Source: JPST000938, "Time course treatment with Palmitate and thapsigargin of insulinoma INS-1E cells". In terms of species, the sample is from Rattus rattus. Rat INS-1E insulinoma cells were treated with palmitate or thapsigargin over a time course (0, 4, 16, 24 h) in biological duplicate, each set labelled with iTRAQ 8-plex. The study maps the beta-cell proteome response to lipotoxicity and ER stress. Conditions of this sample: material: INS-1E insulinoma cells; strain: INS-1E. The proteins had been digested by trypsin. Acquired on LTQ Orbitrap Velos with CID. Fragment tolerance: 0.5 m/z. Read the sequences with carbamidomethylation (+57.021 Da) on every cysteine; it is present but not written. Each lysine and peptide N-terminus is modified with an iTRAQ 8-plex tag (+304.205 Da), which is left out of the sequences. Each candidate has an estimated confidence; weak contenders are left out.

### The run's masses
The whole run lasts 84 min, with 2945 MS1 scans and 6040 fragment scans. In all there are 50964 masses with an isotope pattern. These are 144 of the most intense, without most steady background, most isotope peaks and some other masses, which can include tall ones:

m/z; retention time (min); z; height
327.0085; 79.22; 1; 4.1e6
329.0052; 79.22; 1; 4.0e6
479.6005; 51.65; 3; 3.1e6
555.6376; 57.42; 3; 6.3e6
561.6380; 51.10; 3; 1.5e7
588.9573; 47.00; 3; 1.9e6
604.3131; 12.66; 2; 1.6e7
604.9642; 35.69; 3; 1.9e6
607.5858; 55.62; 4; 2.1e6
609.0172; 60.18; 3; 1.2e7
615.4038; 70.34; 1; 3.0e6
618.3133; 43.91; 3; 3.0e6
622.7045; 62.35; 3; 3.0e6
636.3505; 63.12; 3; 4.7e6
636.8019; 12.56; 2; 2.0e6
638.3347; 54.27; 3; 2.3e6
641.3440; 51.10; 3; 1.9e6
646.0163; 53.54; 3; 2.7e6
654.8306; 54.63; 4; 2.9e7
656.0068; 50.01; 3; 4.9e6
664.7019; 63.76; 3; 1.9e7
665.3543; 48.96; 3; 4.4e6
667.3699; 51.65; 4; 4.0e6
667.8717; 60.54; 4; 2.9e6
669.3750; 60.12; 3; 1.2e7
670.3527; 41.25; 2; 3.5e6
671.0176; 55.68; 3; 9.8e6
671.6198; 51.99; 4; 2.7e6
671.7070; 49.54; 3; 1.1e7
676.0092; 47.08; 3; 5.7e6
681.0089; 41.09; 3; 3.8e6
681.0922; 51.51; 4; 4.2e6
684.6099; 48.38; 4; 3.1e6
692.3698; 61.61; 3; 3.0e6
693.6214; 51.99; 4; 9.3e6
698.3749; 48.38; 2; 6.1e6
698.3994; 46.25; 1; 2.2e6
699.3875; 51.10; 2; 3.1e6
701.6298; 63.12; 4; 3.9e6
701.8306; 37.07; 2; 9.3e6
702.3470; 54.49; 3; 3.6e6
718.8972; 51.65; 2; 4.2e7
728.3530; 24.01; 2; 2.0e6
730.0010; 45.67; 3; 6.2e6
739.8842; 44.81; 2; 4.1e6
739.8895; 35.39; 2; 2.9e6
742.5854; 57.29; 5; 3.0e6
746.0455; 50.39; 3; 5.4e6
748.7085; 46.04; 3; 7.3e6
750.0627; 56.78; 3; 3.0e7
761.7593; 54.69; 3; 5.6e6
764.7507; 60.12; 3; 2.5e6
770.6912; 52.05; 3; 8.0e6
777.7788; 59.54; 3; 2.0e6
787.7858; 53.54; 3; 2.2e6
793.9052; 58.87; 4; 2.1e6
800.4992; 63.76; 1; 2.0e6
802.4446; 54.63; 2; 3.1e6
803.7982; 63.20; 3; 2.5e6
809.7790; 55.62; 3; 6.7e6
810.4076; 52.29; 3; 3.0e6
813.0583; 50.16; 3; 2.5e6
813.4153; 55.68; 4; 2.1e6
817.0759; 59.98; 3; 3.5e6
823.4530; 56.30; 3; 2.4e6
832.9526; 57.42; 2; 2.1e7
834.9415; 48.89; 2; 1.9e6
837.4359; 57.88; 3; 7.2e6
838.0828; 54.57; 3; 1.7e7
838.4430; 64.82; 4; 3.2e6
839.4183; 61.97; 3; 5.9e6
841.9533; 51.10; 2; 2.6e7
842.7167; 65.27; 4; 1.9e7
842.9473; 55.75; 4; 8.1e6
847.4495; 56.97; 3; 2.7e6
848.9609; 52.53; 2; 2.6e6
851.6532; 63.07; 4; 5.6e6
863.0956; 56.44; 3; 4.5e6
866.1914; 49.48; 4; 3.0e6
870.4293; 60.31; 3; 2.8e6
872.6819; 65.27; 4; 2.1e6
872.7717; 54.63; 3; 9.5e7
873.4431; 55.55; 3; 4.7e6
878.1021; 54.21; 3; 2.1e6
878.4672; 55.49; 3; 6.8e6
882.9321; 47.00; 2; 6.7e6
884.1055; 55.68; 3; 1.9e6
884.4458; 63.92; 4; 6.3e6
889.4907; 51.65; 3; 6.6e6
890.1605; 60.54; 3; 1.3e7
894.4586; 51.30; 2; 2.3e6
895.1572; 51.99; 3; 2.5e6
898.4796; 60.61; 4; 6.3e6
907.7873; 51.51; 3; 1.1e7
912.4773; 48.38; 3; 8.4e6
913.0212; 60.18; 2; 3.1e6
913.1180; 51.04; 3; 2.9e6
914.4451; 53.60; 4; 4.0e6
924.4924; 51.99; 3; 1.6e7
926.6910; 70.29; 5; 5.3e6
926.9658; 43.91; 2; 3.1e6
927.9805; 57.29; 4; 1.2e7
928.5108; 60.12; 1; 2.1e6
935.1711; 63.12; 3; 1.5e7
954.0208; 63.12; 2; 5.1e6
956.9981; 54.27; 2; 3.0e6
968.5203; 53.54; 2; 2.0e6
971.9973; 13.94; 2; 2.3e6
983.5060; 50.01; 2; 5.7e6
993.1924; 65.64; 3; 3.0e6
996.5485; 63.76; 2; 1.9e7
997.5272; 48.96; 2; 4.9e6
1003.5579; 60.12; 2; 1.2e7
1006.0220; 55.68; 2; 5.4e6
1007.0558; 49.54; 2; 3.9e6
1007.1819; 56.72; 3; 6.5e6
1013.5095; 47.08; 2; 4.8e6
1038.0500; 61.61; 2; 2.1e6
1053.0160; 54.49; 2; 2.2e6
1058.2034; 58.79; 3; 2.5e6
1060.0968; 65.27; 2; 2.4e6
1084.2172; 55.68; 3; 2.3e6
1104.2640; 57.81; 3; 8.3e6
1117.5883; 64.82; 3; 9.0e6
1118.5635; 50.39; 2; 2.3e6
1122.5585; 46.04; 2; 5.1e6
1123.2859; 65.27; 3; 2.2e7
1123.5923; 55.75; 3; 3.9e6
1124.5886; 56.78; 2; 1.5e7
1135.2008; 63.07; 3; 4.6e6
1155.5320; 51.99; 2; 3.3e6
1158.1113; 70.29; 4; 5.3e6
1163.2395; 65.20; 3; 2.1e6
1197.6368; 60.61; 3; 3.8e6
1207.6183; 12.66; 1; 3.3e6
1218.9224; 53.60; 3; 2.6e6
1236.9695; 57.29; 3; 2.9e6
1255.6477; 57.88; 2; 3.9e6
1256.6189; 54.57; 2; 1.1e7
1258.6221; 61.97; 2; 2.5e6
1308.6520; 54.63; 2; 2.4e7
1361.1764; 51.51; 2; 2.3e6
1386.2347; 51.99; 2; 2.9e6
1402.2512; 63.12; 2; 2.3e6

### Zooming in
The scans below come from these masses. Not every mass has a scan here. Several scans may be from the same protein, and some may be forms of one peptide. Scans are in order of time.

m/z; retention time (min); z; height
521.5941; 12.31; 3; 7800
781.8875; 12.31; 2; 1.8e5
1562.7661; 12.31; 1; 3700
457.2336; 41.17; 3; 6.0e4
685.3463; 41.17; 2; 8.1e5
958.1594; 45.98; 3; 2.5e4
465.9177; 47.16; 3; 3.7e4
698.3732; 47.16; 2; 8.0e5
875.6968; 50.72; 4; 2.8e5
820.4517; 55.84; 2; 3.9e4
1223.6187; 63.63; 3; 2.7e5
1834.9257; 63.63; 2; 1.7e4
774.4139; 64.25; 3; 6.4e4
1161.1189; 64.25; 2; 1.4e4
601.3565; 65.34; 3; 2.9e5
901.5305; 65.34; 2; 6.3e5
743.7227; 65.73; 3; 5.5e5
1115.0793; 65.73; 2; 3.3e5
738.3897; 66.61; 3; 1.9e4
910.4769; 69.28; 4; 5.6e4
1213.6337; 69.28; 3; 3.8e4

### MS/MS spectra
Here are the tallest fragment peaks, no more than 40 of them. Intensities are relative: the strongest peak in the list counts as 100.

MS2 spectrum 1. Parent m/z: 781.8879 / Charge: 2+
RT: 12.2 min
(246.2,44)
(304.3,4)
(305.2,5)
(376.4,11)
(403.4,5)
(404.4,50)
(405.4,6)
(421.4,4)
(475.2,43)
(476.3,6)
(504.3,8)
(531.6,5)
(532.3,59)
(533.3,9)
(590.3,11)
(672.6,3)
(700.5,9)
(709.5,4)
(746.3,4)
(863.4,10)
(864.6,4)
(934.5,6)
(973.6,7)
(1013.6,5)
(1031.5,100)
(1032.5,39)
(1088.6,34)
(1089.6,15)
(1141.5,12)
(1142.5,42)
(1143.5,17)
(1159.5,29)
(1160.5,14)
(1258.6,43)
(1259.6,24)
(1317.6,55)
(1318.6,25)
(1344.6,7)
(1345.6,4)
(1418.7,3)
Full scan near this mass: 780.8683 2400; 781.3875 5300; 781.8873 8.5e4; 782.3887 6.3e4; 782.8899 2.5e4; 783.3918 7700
Marked peaks:
246.2: y2
475.2: y5
590.3: y6
863.4: y9
934.5: y10
1031.5: y11
1159.5: y12
404.4: b1
532.3: b2
700.5: b4
973.6: b7
1088.6: b8
1317.6: b11
1013.6: y11-H2O
1141.5: y12-H2O
1142.5: y12-NH3
376.4: a1
504.3: a2
672.6: a4
405.4: b1+i
476.3: y5+i
533.3: b2+i
864.6: y9+i
1032.5: y11+i
1089.6: b8+i
1143.5: y12-NH3+i
1160.5: y12+i
1318.6: b11+i
Rank 1: VQPASGEN[Deamidated]GGDAR
ID confidence: 0.99
Not ruled out: none found
Protein: Oxysterol-binding protein (Osbp, D4A9D8, Rattus norvegicus)

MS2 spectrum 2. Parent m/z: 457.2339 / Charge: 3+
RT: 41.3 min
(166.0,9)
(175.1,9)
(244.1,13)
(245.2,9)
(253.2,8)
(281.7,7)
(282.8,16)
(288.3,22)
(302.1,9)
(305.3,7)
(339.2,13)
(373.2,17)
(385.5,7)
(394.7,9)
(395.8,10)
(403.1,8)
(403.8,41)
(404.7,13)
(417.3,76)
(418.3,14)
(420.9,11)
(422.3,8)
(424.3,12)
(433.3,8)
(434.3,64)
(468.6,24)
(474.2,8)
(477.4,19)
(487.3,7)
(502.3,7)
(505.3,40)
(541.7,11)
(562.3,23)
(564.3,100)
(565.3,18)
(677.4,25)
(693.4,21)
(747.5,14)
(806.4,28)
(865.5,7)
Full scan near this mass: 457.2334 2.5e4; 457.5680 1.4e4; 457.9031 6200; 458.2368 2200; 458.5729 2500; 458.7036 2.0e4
Marked peaks:
175.1: y1
288.3: y2
417.3: y3
564.3: y4
282.8: y4(2+)
693.4: y5
865.5: y7
433.3: y7(2+)
434.3: b1
505.3: b2
253.2: b2(2+)
562.3: b3
281.7: b3(2+)
677.4: b4
339.2: b4(2+)
806.4: b5
403.8: b5(2+)
541.7: b7(2+)
395.8: y6-H2O(2+)
424.3: y7-H2O(2+)
487.3: b2-H2O
477.4: b6(2+) or a2
418.3: y3+i
565.3: y4+i
Rank 1: EAGDEFELR
ID confidence: 0.99
Not ruled out: none found
Protein: Bcl-2-like protein 1 (Bcl2l1, P53563, Rattus norvegicus)

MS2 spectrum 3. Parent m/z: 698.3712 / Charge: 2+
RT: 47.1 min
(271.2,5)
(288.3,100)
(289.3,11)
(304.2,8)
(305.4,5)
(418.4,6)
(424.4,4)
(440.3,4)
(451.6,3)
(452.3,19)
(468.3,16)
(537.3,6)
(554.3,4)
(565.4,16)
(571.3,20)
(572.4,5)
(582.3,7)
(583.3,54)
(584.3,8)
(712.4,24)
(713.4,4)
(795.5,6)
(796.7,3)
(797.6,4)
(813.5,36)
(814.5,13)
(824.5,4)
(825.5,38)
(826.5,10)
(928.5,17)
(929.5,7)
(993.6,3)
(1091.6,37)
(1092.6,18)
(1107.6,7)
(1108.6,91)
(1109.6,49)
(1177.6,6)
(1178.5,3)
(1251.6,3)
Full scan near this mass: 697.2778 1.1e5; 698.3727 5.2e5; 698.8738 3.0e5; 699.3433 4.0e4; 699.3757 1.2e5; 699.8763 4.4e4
Marked peaks:
288.3: y2
571.3: y5
813.5: y7
928.5: y8
468.3: b1
583.3: b2
712.4: b3
825.5: b4
993.6: b6
1108.6: b7
271.2: y2-NH3
554.3: y5-NH3
795.5: y7-H2O
565.4: b2-H2O
440.3: a1
572.4: y5+i
584.3: b2+i
713.4: b3+i
814.5: y7+i
826.5: b4+i
929.5: y8+i
1109.6: b7+i
Rank 1: YDEIPADLR
ID confidence: 0.99
Not ruled out: none found
Protein: Elongation factor G, mitochondrial (Gfm1, Q07803, Rattus norvegicus)

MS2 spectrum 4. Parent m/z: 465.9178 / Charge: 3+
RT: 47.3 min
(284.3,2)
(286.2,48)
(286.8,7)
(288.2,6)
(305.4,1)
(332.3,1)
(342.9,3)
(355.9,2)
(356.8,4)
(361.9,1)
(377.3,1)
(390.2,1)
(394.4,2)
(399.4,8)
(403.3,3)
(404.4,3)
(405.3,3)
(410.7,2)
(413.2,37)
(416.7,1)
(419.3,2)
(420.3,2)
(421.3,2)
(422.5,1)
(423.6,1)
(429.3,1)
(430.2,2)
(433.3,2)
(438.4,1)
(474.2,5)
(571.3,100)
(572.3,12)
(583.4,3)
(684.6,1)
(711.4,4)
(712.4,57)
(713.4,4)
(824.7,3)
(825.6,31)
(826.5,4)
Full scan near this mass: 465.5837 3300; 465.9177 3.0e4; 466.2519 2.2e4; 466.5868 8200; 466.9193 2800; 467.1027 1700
The same neutral mass as scan 3, at another charge and at about the same time. Shared peaks include that scan's b2, b3, b4, y2 and y5.
Marked peaks:
288.2: y2
403.3: y3
474.2: y4
571.3: y5
286.2: y5(2+)
342.9: y6(2+)
583.4: b2
712.4: b3
825.6: b4
413.2: b4(2+)
572.3: y5+i
713.4: b3+i
826.5: b4+i
Rank 1: YDEIPADLR
ID confidence: 0.99
Not ruled out: none found
Protein: Elongation factor G, mitochondrial (Gfm1, Q07803, Rattus norvegicus)

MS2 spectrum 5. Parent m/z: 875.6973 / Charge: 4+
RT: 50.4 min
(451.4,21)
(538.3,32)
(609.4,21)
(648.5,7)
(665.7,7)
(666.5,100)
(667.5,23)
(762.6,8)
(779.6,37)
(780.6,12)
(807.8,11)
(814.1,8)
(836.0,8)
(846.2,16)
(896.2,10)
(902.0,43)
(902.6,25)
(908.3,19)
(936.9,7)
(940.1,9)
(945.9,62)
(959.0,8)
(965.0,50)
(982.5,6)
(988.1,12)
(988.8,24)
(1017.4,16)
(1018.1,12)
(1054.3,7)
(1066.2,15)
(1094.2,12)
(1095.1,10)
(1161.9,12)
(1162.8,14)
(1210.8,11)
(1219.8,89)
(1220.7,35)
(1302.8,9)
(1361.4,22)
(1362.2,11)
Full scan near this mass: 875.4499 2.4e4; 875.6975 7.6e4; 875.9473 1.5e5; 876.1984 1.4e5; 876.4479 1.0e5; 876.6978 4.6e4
Marked peaks:
451.4: y1
538.3: y2
609.4: y3
666.5: y4
779.6: y5
836.0: b9(2+)
936.9: b11(2+)
1054.3: b13(2+)
1161.9: b15(2+)
1219.8: b16(2+)
1361.4: b19(2+)
648.5: y4-H2O
1210.8: b16-H2O(2+)
1302.8: b18-H2O(2+)
667.5: y4+i
780.6: y5+i
Rank 1: LVDAICDKM[Oxidation]SDSM[Oxidation]DTDPSVLGASK
ID confidence: 0.90
Not ruled out: none found
Protein: Ras-related protein Rab-3B (Rab3b, Q63941, Rattus norvegicus)

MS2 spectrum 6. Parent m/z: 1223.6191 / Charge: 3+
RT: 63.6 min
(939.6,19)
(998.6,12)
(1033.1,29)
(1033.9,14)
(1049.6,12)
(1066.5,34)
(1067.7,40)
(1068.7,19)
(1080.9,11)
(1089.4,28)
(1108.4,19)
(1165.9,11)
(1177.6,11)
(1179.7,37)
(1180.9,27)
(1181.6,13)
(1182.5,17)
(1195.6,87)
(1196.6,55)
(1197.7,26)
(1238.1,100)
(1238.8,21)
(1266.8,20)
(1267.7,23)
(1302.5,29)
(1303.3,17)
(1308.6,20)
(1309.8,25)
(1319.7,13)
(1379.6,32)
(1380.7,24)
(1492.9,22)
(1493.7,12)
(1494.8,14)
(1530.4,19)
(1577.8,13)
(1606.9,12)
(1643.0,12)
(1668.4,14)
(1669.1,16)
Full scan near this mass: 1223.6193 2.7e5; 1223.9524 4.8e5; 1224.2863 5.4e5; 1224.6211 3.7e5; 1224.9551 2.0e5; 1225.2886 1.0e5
Marked peaks:
1066.5: y9
1195.6: y10
1308.6: y11
1379.6: y12
1179.7: b9
1266.8: b10
1606.9: b13
1238.1: b21(2+)
1302.5: b22(2+)
1049.6: y9-NH3
1177.6: y10-H2O
1089.4: y19(2+) or b18(2+)
1492.9: b12 or y13
1180.9: b9+i
1196.6: y10+i
1380.7: y12+i
Rank 1: EAAYQAGLASPENSEQLIIALEPEAASIYCR
ID confidence: 0.90
Not ruled out: none found
Protein: Heat shock protein family A (Hsp70) member 12A (Hspa12a, A0ABK0L380, Rattus norvegicus)

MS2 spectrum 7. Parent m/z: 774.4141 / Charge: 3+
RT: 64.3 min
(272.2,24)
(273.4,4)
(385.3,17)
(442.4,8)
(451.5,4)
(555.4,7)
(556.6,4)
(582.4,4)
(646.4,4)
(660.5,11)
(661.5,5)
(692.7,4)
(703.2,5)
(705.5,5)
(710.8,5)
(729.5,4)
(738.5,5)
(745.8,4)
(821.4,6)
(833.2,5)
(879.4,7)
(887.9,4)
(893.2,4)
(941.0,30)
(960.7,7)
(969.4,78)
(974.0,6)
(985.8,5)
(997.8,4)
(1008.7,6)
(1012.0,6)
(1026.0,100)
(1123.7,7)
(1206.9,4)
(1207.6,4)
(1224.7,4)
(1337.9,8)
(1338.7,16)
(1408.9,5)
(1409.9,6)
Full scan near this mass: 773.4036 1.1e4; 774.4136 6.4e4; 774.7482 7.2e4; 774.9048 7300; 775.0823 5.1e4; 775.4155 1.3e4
Marked peaks:
272.2: y2
385.3: y3
442.4: y4
555.4: y5
1123.7: b7
1224.7: b8
1337.9: b9
1408.9: b10
941.0: b14(2+)
969.4: b15(2+)
1026.0: b16(2+)
660.5: b9-H2O(2+)
Rank 1: ENLEDAFTIAETQLGIPR
ID confidence: 0.99
Not ruled out: none found
Protein: Spectrin repeat containing nuclear envelope protein 1 (Syne1, A0ABK0LEP2, Rattus norvegicus)

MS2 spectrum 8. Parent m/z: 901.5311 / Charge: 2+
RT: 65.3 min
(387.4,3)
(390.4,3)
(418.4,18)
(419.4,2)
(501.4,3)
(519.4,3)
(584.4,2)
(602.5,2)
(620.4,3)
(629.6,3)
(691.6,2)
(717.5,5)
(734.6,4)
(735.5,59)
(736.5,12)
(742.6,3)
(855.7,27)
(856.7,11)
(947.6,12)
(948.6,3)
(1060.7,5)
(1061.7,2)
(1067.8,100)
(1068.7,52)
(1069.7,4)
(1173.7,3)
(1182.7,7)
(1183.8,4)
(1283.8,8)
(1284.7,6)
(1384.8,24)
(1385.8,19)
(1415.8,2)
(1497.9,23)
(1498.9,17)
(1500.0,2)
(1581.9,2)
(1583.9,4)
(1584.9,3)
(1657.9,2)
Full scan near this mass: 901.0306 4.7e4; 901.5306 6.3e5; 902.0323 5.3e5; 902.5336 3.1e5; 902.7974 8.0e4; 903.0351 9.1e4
Marked peaks:
387.4: y3
629.6: y5
742.6: y6
855.7: y7
1067.8: y9
1182.7: y10
1283.8: y11
1384.8: y12
418.4: b1
519.4: b2
620.4: b3
735.5: b4
947.6: b6
1060.7: b7
1173.7: b8
1415.8: b10
501.4: b2-H2O
602.5: b3-H2O
717.5: b4-H2O
1497.9: b11-NH3
390.4: a1
419.4: b1+i
736.5: b4+i
856.7: y7+i
948.6: b6+i
1061.7: b7+i
1068.7: y9+i
1183.8: y10+i
1284.7: y11+i
1385.8: y12+i
1498.9: b11-NH3+i
Rank 1: LTTDPDLILEVLR
ID confidence: 0.99
Not ruled out: none found
Protein: La ribonucleoprotein 4 (Larp4, A0A8I6ABX4, Rattus norvegicus)

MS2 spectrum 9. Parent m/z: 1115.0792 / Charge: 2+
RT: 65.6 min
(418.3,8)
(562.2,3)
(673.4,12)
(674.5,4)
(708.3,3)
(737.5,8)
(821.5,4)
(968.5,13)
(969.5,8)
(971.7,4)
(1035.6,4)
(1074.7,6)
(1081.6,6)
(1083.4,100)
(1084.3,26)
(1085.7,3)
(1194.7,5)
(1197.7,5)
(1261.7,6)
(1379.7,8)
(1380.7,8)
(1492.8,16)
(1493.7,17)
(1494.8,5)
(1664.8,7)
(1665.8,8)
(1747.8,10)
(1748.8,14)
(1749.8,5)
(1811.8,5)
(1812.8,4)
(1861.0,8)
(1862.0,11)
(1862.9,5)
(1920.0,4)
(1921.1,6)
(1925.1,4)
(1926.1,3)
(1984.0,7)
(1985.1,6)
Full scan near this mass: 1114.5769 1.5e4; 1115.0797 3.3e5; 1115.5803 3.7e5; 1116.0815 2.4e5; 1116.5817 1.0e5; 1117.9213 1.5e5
Marked peaks:
708.3: y5
821.5: y6
968.5: y7
1081.6: y8
1194.7: y9
1379.7: y11
1492.8: y12
1664.8: y14
1811.8: y15
418.3: b1
737.5: b4
1035.6: b7
1261.7: b9
1984.0: b14
562.2: y4-NH3
969.5: y7+i
1665.8: y14+i
1812.8: y15+i
1985.1: b14+i
Rank 1: LM[Oxidation]GDLGQLIFLEW[Dioxidation]DAR
ID confidence: 0.85
Not ruled out: none found
Protein: NADH dehydrogenase [ubiquinone] 1 alpha subcomplex subunit 9, mitochondrial (Ndufa9, Q5BK63, Rattus norvegicus)

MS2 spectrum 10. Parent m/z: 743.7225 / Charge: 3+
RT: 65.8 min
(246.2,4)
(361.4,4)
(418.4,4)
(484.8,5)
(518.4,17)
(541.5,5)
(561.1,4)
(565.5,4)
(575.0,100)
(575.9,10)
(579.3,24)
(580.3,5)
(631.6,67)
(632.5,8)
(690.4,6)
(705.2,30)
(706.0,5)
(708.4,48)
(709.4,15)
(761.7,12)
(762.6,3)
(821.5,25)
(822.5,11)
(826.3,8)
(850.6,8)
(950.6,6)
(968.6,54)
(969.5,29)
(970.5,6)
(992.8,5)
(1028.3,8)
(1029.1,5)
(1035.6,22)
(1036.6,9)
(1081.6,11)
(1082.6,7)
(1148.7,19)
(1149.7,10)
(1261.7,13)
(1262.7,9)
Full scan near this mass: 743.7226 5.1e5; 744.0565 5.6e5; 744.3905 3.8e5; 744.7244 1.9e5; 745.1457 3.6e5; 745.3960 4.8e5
The same neutral mass as scan 9, in a different charge state and at about the same time. The peaks in common include scan 9's b1, b7, b9, y5, y6, y7 and y8.
Marked peaks:
246.2: y2
361.4: y3
579.3: y4
708.4: y5
821.5: y6
968.6: y7
484.8: y7(2+)
1081.6: y8
541.5: y8(2+)
418.4: b1
565.5: b2
850.6: b5
1035.6: b7
518.4: b7(2+)
1148.7: b8
575.0: b8(2+)
1261.7: b9
631.6: b9(2+)
705.2: b10(2+)
761.7: b11(2+)
826.3: b12(2+)
992.8: b14(2+)
1028.3: b15(2+)
950.6: y7-H2O
580.3: y4+i
709.4: y5+i
822.5: y6+i
969.5: y7+i
1036.6: b7+i
1082.6: y8+i
1149.7: b8+i
1262.7: b9+i
Rank 1: LM[Oxidation]GDLGQLIFLEW[Dioxidation]DAR
ID confidence: 0.90
Not ruled out: none found
Protein: NADH dehydrogenase [ubiquinone] 1 alpha subcomplex subunit 9, mitochondrial (Ndufa9, Q5BK63, Rattus norvegicus)

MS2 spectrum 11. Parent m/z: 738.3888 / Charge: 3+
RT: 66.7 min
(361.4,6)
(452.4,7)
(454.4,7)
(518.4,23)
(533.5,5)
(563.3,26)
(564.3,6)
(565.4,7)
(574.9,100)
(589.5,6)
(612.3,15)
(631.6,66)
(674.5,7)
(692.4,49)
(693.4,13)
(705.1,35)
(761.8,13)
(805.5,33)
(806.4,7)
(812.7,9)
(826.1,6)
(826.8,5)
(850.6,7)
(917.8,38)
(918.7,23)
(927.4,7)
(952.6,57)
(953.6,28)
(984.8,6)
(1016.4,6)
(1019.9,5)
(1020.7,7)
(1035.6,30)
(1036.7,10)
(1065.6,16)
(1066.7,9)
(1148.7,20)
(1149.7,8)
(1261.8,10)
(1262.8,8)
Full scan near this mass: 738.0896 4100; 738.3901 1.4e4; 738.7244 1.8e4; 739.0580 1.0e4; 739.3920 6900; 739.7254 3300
Compared with scan 9, this peptide measures about 16.00 Da lighter. Shared peaks include that scan's b7 and b9. Shifted by that mass: that scan's y5 to 692.4, y6 to 805.5, y7 to 952.6, y8 to 1065.6.
Marked peaks:
361.4: y3
563.3: y4
692.4: y5
805.5: y6
952.6: y7
1065.6: y8
533.5: y8(2+)
565.4: b2
850.6: b5
454.4: b6(2+)
1035.6: b7
518.4: b7(2+)
1148.7: b8
574.9: b8(2+)
1261.8: b9
631.6: b9(2+)
705.1: b10(2+)
761.8: b11(2+)
826.1: b12(2+)
984.8: b14(2+)
564.3: y4+i
693.4: y5+i
806.4: y6+i
953.6: y7+i
1036.7: b7+i
1066.7: y8+i
1149.7: b8+i
1262.8: b9+i
Rank 1: LM[Oxidation]GDLGQLIFLEW[Oxidation]DAR
ID confidence: 0.85
Not ruled out: none found
Protein: NADH dehydrogenase [ubiquinone] 1 alpha subcomplex subunit 9, mitochondrial (Ndufa9, Q5BK63, Rattus norvegicus)

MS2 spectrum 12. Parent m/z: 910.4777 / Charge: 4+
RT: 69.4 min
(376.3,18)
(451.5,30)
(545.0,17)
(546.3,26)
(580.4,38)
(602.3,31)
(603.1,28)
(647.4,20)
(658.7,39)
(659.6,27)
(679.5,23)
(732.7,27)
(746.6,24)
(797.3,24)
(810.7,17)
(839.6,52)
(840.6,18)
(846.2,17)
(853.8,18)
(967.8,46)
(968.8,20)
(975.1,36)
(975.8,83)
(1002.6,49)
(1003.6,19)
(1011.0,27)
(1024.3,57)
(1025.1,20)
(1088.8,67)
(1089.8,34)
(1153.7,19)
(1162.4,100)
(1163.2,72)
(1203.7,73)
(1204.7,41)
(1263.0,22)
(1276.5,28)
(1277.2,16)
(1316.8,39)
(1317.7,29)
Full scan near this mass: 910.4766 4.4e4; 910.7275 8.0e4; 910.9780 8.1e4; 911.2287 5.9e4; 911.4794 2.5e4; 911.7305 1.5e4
Marked peaks:
451.5: y1
580.4: y2
679.5: y3
839.6: y4
1002.6: y5
810.7: y11(2+)
846.2: y12(2+)
967.8: y14(2+)
1024.3: y15(2+)
1088.8: y16(2+)
1162.4: y17(2+)
1276.5: y19(2+)
376.3: b1
546.3: b3
647.4: b4
746.6: b5
545.0: b8(2+)
1203.7: b9
1316.8: b10
732.7: b11(2+)
797.3: b12(2+)
853.8: b13(2+)
975.1: b15(2+)
1011.0: b16(2+)
1263.0: b21(2+)
840.6: y4+i
1003.6: y5+i
1204.7: b9+i
1317.7: b10+i
Rank 1: AGLTVNDIDIFEINEAFASQALYCVEK
ID confidence: 0.99
Not ruled out: none found
Protein: 3-ketoacyl-CoA thiolase A, peroxisomal (Acaa1a, P21775, Rattus norvegicus) (or a close relative)

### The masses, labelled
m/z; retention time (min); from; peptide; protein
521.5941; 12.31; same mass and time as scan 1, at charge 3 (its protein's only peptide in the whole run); VQPASGEN[Deamidated]GGDAR; Osbp (rests on one peptide)
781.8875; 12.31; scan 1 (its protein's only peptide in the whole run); VQPASGEN[Deamidated]GGDAR; Osbp (rests on one peptide)
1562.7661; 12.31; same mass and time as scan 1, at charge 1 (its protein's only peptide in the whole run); VQPASGEN[Deamidated]GGDAR; Osbp (rests on one peptide)
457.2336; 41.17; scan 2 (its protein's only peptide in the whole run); EAGDEFELR; Bcl2l1 (rests on one peptide)
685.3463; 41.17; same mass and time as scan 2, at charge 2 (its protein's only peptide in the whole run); EAGDEFELR; Bcl2l1 (rests on one peptide)
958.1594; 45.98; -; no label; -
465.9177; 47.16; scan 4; YDEIPADLR; Gfm1
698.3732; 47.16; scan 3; YDEIPADLR; Gfm1
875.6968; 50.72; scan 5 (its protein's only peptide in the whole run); LVDAICDKM[Oxidation]SDSM[Oxidation]DTDPSVLGASK; Rab3b (rests on one peptide)
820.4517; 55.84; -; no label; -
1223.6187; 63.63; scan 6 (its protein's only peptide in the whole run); EAAYQAGLASPENSEQLIIALEPEAASIYCR; Hspa12a (rests on one peptide)
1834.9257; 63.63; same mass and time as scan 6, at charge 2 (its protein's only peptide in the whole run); EAAYQAGLASPENSEQLIIALEPEAASIYCR; Hspa12a (rests on one peptide)
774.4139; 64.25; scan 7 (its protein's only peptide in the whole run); ENLEDAFTIAETQLGIPR; Syne1 (rests on one peptide)
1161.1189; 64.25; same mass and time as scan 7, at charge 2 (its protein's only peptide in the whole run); ENLEDAFTIAETQLGIPR; Syne1 (rests on one peptide)
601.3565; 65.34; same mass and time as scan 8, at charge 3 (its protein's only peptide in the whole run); LTTDPDLILEVLR; Larp4 (rests on one peptide)
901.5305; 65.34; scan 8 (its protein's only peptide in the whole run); LTTDPDLILEVLR; Larp4 (rests on one peptide)
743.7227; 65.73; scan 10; LM[Oxidation]GDLGQLIFLEW[Dioxidation]DAR; Ndufa9
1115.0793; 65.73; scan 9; LM[Oxidation]GDLGQLIFLEW[Dioxidation]DAR; Ndufa9
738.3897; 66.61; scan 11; LM[Oxidation]GDLGQLIFLEW[Oxidation]DAR; Ndufa9
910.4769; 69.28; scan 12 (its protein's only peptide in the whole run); AGLTVNDIDIFEINEAFASQALYCVEK; Acaa1a (or a close relative) (rests on one peptide)
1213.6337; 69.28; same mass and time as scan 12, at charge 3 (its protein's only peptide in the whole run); AGLTVNDIDIFEINEAFASQALYCVEK; Acaa1a (or a close relative) (rests on one peptide)